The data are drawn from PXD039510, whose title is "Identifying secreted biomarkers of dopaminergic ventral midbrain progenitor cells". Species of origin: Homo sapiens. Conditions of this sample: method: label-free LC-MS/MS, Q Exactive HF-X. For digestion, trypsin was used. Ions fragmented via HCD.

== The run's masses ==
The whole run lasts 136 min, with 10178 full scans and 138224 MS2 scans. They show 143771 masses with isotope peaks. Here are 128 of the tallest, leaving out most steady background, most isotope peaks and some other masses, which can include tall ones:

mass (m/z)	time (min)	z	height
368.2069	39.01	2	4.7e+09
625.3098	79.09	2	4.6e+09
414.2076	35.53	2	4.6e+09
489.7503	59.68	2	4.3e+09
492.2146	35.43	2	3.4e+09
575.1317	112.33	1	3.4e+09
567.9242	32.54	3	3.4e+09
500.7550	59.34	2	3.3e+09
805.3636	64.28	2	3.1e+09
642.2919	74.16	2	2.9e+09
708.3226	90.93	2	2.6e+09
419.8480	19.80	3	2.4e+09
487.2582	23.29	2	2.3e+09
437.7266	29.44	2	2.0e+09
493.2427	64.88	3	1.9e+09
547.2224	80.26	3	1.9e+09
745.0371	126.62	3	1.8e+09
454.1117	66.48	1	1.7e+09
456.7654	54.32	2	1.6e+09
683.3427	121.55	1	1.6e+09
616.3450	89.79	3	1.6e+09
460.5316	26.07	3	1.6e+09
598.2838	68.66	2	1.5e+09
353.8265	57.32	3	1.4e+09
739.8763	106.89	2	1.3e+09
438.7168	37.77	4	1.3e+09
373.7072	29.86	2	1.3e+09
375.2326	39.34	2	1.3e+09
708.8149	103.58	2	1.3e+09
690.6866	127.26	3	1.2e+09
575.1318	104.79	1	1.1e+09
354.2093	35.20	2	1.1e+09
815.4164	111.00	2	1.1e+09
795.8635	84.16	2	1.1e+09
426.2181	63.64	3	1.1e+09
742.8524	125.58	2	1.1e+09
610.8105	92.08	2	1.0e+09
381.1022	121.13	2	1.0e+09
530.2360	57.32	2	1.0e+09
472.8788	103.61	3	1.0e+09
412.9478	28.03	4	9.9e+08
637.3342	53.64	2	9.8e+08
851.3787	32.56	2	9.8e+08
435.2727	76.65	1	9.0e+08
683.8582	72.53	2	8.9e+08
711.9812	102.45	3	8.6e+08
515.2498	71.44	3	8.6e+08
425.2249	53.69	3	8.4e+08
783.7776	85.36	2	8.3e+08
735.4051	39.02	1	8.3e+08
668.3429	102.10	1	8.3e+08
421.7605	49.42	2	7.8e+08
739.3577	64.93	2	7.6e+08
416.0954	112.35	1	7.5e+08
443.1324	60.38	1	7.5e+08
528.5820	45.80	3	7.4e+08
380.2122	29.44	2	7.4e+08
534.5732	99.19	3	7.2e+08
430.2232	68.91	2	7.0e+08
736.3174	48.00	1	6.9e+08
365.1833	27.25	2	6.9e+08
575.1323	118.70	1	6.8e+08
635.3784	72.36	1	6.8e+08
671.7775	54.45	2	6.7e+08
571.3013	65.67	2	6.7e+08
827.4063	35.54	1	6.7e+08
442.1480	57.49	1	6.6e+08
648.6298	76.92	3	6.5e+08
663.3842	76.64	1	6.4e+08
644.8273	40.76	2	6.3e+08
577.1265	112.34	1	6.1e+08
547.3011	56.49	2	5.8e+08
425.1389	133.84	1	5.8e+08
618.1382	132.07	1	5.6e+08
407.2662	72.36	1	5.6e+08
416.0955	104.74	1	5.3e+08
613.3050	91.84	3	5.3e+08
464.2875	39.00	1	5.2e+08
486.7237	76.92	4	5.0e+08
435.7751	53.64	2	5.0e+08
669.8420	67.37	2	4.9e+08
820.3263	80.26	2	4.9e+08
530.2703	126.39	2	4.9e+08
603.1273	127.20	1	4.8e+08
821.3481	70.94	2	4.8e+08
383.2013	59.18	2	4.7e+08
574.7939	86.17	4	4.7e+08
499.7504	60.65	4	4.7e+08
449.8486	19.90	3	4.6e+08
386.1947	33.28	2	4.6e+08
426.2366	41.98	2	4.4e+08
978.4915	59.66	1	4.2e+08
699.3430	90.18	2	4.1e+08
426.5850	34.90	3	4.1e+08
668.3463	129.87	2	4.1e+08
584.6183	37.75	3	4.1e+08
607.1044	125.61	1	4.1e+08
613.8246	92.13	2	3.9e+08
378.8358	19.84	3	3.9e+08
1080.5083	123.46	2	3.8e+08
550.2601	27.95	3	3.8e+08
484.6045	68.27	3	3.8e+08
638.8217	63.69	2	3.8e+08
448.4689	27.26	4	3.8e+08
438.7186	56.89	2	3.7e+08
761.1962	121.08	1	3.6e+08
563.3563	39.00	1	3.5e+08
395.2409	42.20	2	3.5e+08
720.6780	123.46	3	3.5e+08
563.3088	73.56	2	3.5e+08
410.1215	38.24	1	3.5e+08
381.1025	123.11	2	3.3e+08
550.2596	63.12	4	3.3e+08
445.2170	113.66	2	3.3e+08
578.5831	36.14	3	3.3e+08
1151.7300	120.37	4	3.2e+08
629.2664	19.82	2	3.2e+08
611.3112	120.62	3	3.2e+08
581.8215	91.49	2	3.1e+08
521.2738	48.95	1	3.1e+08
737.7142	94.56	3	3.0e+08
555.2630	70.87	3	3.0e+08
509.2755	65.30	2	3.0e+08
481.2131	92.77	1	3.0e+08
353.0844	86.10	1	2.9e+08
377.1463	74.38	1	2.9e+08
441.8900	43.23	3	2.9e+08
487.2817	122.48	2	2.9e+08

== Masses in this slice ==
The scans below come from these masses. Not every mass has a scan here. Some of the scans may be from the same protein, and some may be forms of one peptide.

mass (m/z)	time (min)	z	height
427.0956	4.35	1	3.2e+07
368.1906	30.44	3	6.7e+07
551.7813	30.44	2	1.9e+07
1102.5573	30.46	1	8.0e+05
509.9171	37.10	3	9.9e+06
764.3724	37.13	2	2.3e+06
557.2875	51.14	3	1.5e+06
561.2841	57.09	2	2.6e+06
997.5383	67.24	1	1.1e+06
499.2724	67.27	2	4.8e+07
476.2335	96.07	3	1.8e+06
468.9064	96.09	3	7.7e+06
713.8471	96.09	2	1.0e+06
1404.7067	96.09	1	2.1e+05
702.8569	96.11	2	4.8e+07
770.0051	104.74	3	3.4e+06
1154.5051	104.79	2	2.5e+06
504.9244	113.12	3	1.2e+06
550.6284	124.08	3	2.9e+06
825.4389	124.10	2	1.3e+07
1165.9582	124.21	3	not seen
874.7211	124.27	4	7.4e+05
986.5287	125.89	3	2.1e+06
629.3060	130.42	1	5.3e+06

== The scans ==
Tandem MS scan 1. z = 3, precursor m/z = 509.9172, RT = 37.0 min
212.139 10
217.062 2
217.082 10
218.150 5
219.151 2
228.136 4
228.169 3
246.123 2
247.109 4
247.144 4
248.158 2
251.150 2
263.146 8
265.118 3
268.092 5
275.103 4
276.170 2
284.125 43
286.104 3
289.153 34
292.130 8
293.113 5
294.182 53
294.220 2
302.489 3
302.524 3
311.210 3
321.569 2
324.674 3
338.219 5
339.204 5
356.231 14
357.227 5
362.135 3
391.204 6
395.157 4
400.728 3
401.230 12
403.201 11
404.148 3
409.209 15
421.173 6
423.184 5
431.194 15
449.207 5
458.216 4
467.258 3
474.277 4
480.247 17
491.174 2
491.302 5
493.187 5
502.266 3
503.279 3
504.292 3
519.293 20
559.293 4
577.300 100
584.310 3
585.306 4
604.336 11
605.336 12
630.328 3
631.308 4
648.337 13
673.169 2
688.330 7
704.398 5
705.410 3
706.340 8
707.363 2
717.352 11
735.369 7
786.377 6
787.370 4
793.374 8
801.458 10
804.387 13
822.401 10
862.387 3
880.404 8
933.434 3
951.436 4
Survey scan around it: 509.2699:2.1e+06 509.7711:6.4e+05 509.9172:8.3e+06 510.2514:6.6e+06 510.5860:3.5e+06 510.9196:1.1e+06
Peak labels: 294.182: y2, 409.209: y3, 480.247: y4, 577.300: y5, 289.153: y5 2+, 706.340: y6, 793.374: y7, 880.404: y8, 228.169: b2, 356.231: b3, 519.293: b4, 648.337: b5, 324.674: b5 2+, 735.369: b6, 822.401: b7, 951.436: b8, 276.170: y2-H2O, 559.293: y5-H2O, 688.330: y6-H2O, 338.219: b3-H2O, 339.204: b3-NH3, 502.266: b4-NH3, 630.328: b5-H2O, 631.308: b5-NH3, 717.352: b6-H2O, 804.387: b7-H2O, 933.434: b8-H2O, 491.302: a4, 217.082: int. ES, 228.136: int. VQ, 265.118: int. YE-CO, 275.103: int. YE-H2O, 284.125: int. PAD, 292.130: int. QY, 293.113: int. YE, 421.173: int. QYE, 431.194: int. PADF
Peptide matches:
* KVQYESSEPADFK - almost certain
Protein: Cadherin-2 (CDH2, P19022)

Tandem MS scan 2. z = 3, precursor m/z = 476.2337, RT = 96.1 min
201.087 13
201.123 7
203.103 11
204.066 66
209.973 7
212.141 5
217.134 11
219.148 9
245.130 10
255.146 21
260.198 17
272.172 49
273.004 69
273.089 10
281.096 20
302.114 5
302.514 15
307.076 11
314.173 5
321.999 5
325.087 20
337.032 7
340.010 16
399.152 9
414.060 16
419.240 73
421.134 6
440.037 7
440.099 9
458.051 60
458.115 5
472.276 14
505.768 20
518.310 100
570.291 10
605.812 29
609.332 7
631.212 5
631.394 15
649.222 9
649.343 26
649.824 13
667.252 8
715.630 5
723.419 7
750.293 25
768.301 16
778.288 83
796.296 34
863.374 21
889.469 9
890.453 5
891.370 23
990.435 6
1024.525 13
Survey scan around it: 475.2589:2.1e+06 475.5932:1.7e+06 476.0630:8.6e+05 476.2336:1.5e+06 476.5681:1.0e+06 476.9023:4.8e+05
Peak labels: 272.172: y2, 419.240: y3, 518.310: y4, 631.394: y5, 505.768: y8 2+, 570.291: y9 2+, 605.812: y10 2+, 667.252: b6, 796.296: b7, 255.146: y2-NH3, 399.152: b4-H2O, 778.288: b7-H2O, 891.370: b8-H2O, 990.435: b9-H2O, 768.301: a7, 201.087: int. AE, 217.134: int. FP-CO, 245.130: int. FP
Peptide matches:
* ESAEVEEIVFPR and a sodium ion in place of a proton (+21.982 Da), position not fixed by the fragments - highly likely
Protein: Cadherin-2 (CDH2, P19022)

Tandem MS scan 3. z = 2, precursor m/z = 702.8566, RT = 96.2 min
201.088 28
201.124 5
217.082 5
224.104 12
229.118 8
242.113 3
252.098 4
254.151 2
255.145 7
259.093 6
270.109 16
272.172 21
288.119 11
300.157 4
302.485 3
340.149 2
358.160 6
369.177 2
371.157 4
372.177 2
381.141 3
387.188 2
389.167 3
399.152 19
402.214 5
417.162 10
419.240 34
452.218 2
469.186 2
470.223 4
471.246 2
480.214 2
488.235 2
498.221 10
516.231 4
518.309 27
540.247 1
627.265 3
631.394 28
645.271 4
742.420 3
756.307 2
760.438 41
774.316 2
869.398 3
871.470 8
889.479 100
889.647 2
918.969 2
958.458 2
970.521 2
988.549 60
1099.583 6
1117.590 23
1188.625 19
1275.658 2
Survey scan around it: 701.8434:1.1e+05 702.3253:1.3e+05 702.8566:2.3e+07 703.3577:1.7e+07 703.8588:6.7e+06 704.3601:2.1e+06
Relative to scan 2, the neutral mass is about 21.98 Da lighter. Recurring here: scan 2's y2, y3, y4 and y5. Moved by the same mass: scan 2's b6 to 645.271, b7 to 774.316.
Peak labels: 272.172: y2, 419.240: y3, 518.309: y4, 631.394: y5, 760.438: y6, 889.479: y7, 988.549: y8, 1117.590: y9, 1188.625: y10, 1275.658: y11, 217.082: b2, 288.119: b3, 417.162: b4, 516.231: b5, 645.271: b6, 774.316: b7, 255.145: y2-NH3, 402.214: y3-NH3, 742.420: y6-H2O, 871.470: y7-H2O, 1099.583: y9-H2O, 270.109: b3-H2O, 399.152: b4-H2O, 498.221: b5-H2O, 627.265: b6-H2O, 756.307: b7-H2O, 389.167: a4, 488.235: a5, 201.088: int. AE, 201.124: int. EV-CO, 229.118: int. EV, 259.093: int. EE, 300.157: int. AEV, 340.149: int. EVE-H2O, 358.160: int. EVE, 372.177: int. EEI, 387.188: int. SAEV, 471.246: int. VEEI
Peptide matches:
* ESAEVEEIVFPR - almost certain
Protein: Cadherin-2 (CDH2, P19022)

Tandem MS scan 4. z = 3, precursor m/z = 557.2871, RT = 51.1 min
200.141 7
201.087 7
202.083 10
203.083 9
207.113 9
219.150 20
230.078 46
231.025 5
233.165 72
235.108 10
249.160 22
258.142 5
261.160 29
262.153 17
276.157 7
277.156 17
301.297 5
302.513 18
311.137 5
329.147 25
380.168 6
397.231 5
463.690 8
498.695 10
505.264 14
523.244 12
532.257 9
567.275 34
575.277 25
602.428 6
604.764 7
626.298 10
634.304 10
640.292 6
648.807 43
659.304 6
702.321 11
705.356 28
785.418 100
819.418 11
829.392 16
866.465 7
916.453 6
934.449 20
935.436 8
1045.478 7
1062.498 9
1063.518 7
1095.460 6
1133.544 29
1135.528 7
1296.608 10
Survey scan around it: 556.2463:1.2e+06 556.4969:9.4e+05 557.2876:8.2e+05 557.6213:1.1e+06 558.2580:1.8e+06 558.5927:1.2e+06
Peak labels: 276.157: y2, 505.264: y4, 634.304: y5, 819.418: y6, 934.449: y7, 1062.498: y8, 1133.544: y9, 567.275: y9 2+, 1296.608: y10, 648.807: y10 2+, 705.356: y11 2+, 261.160: b2, 258.142: y2-H2O, 1045.478: y8-NH3, 523.244: y8-NH3 2+, 640.292: y10-NH3 2+, 233.165: a2, 207.113: int. YA-CO, 235.108: int. YA, 249.160: int. IY-CO, 277.156: int. IY
Peptide matches:
* FLIYAQDK(+57.02)ETQEK - more likely than not
Protein: Cadherin-2 (CDH2, P19022), if the peptide is right

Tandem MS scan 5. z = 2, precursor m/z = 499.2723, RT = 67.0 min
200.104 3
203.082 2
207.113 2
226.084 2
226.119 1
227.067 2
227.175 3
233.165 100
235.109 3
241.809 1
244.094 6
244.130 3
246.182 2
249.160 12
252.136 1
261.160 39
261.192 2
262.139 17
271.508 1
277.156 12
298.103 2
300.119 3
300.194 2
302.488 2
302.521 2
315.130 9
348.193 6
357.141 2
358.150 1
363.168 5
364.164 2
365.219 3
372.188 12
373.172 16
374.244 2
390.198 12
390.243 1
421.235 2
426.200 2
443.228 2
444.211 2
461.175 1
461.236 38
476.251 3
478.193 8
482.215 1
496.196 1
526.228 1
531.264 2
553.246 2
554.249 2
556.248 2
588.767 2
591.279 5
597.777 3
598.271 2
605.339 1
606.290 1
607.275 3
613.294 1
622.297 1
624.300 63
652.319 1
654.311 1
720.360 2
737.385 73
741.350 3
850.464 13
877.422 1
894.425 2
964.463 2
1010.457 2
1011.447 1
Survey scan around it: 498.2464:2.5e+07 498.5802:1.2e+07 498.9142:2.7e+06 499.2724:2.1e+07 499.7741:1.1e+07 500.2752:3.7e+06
Peak labels: 262.139: y2, 390.198: y3, 461.236: y4, 624.300: y5, 737.385: y6, 850.464: y7, 261.160: b2, 374.244: b3, 244.130: y2-H2O, 372.188: y3-H2O, 373.172: y3-NH3, 443.228: y4-H2O, 444.211: y4-NH3, 606.290: y5-H2O, 607.275: y5-NH3, 720.360: y6-NH3, 233.165: a2, 200.104: int. AQ, 207.113: int. YA-CO, 227.175: int. LI, 235.109: int. YA, 244.094: int. QD, 249.160: int. IY-CO, 277.156: int. IY, 315.130: int. AQD, 348.193: int. IYA, 363.168: int. YAQ, 476.251: int. IYAQ, 478.193: int. YAQD
Peptide matches:
* FLIYAQDK - almost certain
Protein: Cadherin-2 (CDH2, P19022)

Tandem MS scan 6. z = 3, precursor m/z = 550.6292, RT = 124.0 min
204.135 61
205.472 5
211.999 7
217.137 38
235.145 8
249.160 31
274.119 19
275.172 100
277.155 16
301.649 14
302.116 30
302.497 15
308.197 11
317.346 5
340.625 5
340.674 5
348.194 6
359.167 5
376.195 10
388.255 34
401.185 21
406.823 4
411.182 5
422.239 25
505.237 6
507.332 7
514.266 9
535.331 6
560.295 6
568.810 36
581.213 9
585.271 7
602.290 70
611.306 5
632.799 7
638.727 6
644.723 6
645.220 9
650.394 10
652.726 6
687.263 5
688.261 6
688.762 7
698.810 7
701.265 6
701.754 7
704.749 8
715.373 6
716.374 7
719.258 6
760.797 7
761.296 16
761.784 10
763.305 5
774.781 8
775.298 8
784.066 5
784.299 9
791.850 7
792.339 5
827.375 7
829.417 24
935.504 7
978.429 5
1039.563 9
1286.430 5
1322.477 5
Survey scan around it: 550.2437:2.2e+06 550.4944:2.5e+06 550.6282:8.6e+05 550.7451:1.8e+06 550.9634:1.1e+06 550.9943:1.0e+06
Peak labels: 376.195: y3, 505.237: y4, 602.290: y5, 301.649: y5 2+, 715.373: y6, 829.417: y7, 1039.563: y9, 568.810: y10 2+, 302.116: b2, 401.185: b3, 514.266: b4, 935.504: b8, 359.167: y3-NH3, 585.271: y5-NH3, 560.295: y10-NH3 2+, 274.119: a2, 308.197: int. IPP, 422.239: int. PPIN
Peptide matches:
* DWVIPPINLPENSR - almost certain
Protein: Cadherin-2 (CDH2, P19022)

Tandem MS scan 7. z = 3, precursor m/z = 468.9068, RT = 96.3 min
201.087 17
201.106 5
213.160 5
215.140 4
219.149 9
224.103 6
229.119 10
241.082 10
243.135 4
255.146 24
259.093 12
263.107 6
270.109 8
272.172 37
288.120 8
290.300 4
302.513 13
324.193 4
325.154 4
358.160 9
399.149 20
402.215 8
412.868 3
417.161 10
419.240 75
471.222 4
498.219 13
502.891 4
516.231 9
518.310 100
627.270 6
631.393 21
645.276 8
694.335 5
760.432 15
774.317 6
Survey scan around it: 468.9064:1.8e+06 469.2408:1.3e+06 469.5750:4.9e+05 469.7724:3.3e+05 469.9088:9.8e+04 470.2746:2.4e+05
Same neutral mass as scan 3, at another charge and at about the same time. Shared peaks include that scan's b5, b6, b7, y2, y3, y4, y5 and y6.
Peak labels: 272.172: y2, 419.240: y3, 518.310: y4, 631.393: y5, 760.432: y6, 288.120: b3, 417.161: b4, 516.231: b5, 645.276: b6, 774.317: b7, 255.146: y2-NH3, 402.215: y3-NH3, 270.109: b3-H2O, 399.149: b4-H2O, 498.219: b5-H2O, 201.087: int. AE, 213.160: int. IV, 215.140: int. EI-CO, 229.119: int. EV, 241.082: int. EE-H2O, 243.135: int. EI, 259.093: int. EE, 358.160: int. EVE
Peptide matches:
* ESAEVEEIVFPR - almost certain
Protein: Cadherin-2 (CDH2, P19022)

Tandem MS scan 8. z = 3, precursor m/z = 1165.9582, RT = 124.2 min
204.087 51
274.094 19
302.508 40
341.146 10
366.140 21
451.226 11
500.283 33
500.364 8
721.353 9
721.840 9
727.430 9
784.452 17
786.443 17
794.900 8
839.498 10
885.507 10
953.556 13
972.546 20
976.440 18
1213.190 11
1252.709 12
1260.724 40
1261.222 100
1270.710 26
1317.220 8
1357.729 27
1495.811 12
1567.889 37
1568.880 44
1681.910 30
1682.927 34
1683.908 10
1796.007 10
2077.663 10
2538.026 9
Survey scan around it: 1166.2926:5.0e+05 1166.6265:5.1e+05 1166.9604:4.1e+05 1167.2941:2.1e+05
Peak labels: 500.283: y4, 786.443: y6, 885.507: y7, 972.546: y8, 1270.710: y11, 1357.729: y12, 1567.889: y14, 784.452: y14 2+, 1681.910: y15, 1260.724: y23 2+, 451.226: b4, 976.440: b10, 1252.709: y11-H2O, 341.146: int. DQP, 1261.222: y23 2+ M+1, 1568.880: y14 M+1, 1682.927: y15 M+1
Peptide matches:
* YSVTGPGADQPPTGIFIINPISGQLSVTK(+57.02)PLDR - about even
Protein: Cadherin-2 (CDH2, P19022), if the peptide is right

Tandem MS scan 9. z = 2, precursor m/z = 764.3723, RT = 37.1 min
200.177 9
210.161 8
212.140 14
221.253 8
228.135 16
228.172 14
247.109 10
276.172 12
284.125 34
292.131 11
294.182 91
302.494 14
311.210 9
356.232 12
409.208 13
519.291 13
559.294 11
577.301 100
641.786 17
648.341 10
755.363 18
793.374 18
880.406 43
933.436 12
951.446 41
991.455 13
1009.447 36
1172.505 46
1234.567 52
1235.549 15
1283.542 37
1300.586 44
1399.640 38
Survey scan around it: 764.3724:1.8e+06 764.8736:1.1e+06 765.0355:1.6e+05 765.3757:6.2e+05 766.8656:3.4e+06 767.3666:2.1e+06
The same neutral mass as scan 1, at another charge and at about the same time. Shared peaks include that scan's b4, b5, b8, y2, y3, y5, y7 and y8.
Peak labels: 294.182: y2, 409.208: y3, 577.301: y5, 793.374: y7, 880.406: y8, 1009.447: y9, 1172.505: y10, 1300.586: y11, 1399.640: y12, 228.172: b2, 356.232: b3, 519.291: b4, 648.341: b5, 951.446: b8, 1234.567: b11, 276.172: y2-H2O, 559.294: y5-H2O, 991.455: y9-H2O, 1283.542: y11-NH3, 641.786: y11-H2O 2+, 210.161: b2-H2O, 933.436: b8-H2O, 200.177: a2, 755.363: p-H2O 2+, 228.135: int. VQ, 284.125: int. PAD, 292.131: int. QY
Peptide matches:
* KVQYESSEPADFK - almost certain
Protein: Cadherin-2 (CDH2, P19022)

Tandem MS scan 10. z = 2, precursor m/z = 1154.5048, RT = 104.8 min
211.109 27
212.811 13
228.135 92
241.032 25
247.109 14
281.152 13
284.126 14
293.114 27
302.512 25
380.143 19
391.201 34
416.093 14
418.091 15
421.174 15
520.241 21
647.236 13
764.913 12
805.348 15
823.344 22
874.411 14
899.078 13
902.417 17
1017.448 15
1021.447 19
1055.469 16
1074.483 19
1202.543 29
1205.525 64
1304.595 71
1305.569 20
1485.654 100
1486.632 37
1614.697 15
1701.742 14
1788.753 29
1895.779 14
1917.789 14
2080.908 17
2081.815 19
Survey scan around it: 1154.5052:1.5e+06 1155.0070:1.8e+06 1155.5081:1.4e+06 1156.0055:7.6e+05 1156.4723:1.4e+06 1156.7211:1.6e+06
Peak labels: 281.152: y2, 1055.469: y9, 1202.543: y10, 1485.654: y13, 1614.697: y14, 1701.742: y15, 1788.753: y16, 1917.789: y17, 2080.908: y18, 228.135: b2, 391.201: b3, 520.241: b4, 823.344: b7, 211.109: b2-NH3, 805.348: b7-H2O, 284.126: int. PAD, 293.114: int. YE, 380.143: int. YES, 421.174: int. QYE
Peptide matches:
* VQYESSEPADFKVDEDGMVY - highly likely
Protein: Cadherin-2 (CDH2, P19022)

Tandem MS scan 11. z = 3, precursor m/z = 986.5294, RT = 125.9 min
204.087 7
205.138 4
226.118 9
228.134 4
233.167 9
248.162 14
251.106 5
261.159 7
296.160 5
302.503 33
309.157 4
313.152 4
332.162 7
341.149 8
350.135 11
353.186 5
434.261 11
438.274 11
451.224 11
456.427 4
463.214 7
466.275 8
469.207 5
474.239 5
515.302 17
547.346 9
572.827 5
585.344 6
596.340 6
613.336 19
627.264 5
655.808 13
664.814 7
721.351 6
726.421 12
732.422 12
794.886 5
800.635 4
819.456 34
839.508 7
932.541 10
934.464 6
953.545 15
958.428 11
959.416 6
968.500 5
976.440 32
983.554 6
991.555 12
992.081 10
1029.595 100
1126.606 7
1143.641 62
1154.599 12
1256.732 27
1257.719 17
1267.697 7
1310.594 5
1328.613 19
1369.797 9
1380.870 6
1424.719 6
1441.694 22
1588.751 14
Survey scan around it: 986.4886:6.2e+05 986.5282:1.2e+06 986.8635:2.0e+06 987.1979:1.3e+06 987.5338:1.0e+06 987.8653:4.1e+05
Peak labels: 248.162: y2, 434.261: y4, 547.346: y5, 732.422: y7, 819.456: y8, 932.541: y9, 1029.595: y10, 515.302: y10 2+, 1143.641: y11, 1256.732: y12, 1369.797: y13, 251.106: b2, 451.224: b4, 976.440: b10, 1328.613: b14, 1441.694: b15, 1588.751: b16, 1126.606: y11-NH3, 332.162: b3-H2O, 958.428: b10-H2O, 959.416: b10-NH3, 1310.594: b14-H2O, 226.118: int. QP, 228.134: int. IN, 233.167: int. IF-CO, 261.159: int. IF, 296.160: int. PPT, 313.152: int. TGPG, 341.149: int. DQP, 438.274: int. IINP, 469.207: int. PGADQ, 596.340: int. PISGQL, 613.336: int. PPTGIF
Peptide matches:
* YSVTGPGADQPPTGIFIINPISGQLSVTK - almost certain
Protein: Cadherin-2 (CDH2, P19022)

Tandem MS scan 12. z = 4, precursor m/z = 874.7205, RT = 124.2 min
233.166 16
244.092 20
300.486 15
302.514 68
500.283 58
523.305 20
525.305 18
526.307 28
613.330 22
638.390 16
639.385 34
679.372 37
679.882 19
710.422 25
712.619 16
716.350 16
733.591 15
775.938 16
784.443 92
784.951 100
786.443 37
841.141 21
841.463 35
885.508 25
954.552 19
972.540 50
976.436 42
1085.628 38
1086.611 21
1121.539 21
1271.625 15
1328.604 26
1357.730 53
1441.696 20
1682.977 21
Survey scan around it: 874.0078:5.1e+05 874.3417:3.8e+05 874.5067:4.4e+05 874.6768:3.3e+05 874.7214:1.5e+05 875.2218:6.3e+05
Peak labels: 500.283: y4, 786.443: y6, 885.508: y7, 972.540: y8, 1085.628: y9, 1357.730: y12, 679.372: y12 2+, 784.443: y14 2+, 523.305: y14 3+, 841.463: y15 2+, 954.552: y17 2+, 976.436: b10, 1328.604: b14, 1441.696: b15, 775.938: y14-NH3 2+, 244.092: int. DQ, 613.330: int. PPTGIF, 784.951: y14 2+ M+1
Peptide matches:
* YSVTGPGADQPPTGIFIINPISGQLSVTK(+57.02)PLDR - about even
Protein: Cadherin-2 (CDH2, P19022), if the peptide is right

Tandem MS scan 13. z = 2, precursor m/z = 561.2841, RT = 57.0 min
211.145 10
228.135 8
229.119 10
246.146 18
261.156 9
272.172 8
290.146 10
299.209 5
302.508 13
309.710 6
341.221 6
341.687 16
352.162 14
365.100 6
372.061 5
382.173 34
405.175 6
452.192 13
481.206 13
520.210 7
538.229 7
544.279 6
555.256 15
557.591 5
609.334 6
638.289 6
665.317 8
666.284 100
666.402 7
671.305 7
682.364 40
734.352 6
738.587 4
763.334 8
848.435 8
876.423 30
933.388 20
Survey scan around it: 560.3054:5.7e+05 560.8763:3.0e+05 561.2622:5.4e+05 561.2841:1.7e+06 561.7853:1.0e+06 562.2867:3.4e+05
Peak labels: 246.146: y2, 352.162: b3, 481.206: b4, 538.229: b5, 666.284: b6, 763.334: b7, 382.173: b7 2+, 876.423: b8, 228.135: y2-H2O, 229.119: y2-NH3, 341.221: y3-H2O, 520.210: b5-H2O, 638.289: a6, 211.145: int. PL, 452.192: int. HEGQ
Peptide matches:
* DVHEGQPLLN - almost certain
Protein: Cadherin-2 (CDH2, P19022)

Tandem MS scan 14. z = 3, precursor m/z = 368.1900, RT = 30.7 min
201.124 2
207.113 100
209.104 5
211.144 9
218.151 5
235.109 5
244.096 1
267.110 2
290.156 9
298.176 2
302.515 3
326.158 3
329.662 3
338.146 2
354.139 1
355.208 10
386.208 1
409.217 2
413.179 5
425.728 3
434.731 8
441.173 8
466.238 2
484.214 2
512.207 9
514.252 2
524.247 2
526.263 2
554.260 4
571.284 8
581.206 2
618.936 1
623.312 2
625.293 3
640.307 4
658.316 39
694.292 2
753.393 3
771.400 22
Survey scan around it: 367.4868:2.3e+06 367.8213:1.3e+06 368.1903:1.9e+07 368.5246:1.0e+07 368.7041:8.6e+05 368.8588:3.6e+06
Peak labels: 218.151: y2, 355.208: y3, 571.284: y5, 658.316: y6, 329.662: y6 2+, 771.400: y7, 386.208: y7 2+, 434.731: y8 2+, 290.156: y8 3+, 235.109: b2, 201.124: y2-NH3, 466.238: y4-H2O, 554.260: y5-NH3, 640.307: y6-H2O, 753.393: y7-H2O, 425.728: y8-H2O 2+, 207.113: a2, 209.104: int. HA, 211.144: int. PL, 267.110: int. EH, 298.176: int. PLS, 338.146: int. EHA, 354.139: int. SEH, 441.173: int. SSEH, 514.252: int. PLSSE
Peptide matches:
* SFPLSSEHAK - almost certain
Protein: Cadherin-2 (CDH2, P19022)

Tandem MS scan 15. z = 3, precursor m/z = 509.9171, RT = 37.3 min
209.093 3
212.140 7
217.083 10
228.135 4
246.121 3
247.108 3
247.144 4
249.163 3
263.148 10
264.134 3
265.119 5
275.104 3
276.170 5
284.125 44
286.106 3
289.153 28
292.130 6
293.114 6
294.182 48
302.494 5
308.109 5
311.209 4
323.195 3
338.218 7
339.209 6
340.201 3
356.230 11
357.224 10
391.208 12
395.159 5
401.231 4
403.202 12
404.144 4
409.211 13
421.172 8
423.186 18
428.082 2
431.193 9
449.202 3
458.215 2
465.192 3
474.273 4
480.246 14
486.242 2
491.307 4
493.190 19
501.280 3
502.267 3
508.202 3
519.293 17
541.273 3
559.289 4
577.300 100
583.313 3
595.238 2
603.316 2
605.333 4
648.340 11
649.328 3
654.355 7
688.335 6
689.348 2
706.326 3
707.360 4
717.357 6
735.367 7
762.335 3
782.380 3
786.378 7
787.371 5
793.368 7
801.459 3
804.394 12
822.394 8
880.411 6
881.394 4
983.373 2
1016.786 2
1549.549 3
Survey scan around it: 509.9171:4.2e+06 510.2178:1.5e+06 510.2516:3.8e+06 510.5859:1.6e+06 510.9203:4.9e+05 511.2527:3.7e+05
Same precursor as scan 1 and at about the same time. The peaks in common include that scan's b7, y2, y3, y4, y5, y5 2+, y7 and y8.
Peak labels: 294.182: y2, 409.211: y3, 480.246: y4, 577.300: y5, 289.153: y5 2+, 793.368: y7, 880.411: y8, 356.230: b3, 519.293: b4, 648.340: b5, 735.367: b6, 822.394: b7, 276.170: y2-H2O, 559.289: y5-H2O, 688.335: y6-H2O, 338.218: b3-H2O, 501.280: b4-H2O, 502.267: b4-NH3, 717.357: b6-H2O, 804.394: b7-H2O, 217.083: int. ES, 228.135: int. VQ, 264.134: int. QY-CO, 265.119: int. YE-CO, 275.104: int. YE-H2O, 284.125: int. PAD, 292.130: int. QY, 293.114: int. YE, 421.172: int. QYE, 431.193: int. PADF, 508.202: int. QYES
Peptide matches:
* KVQYESSEPADFK - almost certain
Protein: Cadherin-2 (CDH2, P19022)

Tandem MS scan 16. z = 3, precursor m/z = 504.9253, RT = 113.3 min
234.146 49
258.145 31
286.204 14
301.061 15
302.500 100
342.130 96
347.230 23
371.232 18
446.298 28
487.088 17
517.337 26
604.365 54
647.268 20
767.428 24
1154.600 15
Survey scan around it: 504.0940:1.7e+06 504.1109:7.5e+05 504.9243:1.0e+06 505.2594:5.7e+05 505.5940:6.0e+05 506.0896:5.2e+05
Peak labels: 234.146: y2, 347.230: y3, 446.298: y4, 517.337: y5, 604.365: y6, 767.428: y7, 647.268: b6, 258.145: int. SAV, 342.130: int. PED, 371.232: int. SAVL
Peptide matches:
* TGFPEDVYSAVLSK - almost certain
Protein: Cadherin-2 (CDH2, P19022)

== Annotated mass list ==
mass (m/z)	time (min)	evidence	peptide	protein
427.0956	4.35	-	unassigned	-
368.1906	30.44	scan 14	SFPLSSEHAK	CDH2
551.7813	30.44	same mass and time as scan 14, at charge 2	SFPLSSEHAK	CDH2
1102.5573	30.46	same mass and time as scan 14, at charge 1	SFPLSSEHAK	CDH2
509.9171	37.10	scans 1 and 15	KVQYESSEPADFK	CDH2
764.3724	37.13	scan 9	KVQYESSEPADFK	CDH2
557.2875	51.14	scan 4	FLIYAQDK(+57.02)ETQEK (uncertain)	CDH2, if the peptide is right
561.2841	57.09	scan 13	DVHEGQPLLN	CDH2
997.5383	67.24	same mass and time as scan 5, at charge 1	FLIYAQDK	CDH2
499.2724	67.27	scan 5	FLIYAQDK	CDH2
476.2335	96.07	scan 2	ESAEVEEIVFPR plus a sodium ion in place of a proton (+21.982 Da), site not determined	CDH2
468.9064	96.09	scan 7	ESAEVEEIVFPR	CDH2
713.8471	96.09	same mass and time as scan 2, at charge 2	ESAEVEEIVFPR, carrying a sodium ion in place of a proton (+21.982 Da) at an undetermined site	CDH2
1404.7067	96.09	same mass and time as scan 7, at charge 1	ESAEVEEIVFPR	CDH2
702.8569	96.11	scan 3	ESAEVEEIVFPR	CDH2
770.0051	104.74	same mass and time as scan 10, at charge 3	VQYESSEPADFKVDEDGMVY	CDH2
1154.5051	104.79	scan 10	VQYESSEPADFKVDEDGMVY	CDH2
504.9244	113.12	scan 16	TGFPEDVYSAVLSK	CDH2
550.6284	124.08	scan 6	DWVIPPINLPENSR	CDH2
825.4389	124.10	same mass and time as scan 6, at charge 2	DWVIPPINLPENSR	CDH2
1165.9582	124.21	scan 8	YSVTGPGADQPPTGIFIINPISGQLSVTK(+57.02)PLDR (only a guess)	CDH2, if the peptide is right
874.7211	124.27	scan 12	YSVTGPGADQPPTGIFIINPISGQLSVTK(+57.02)PLDR (only a guess)	CDH2, if the peptide is right
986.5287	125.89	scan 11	YSVTGPGADQPPTGIFIINPISGQLSVTK	CDH2
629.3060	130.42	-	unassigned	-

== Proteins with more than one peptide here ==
- Scans 1, 2, 3, 5, 6, 7, 9, 10, 11, 13, 14, 15 and 16: 9 peptides of Cadherin-2 (CDH2, P19022). These scans cover residues 34-57, 68-88, 92-109, 134-145, 160-173 and 195-223 of its 906 residues. Scans 4, 8 and 12 may belong here too.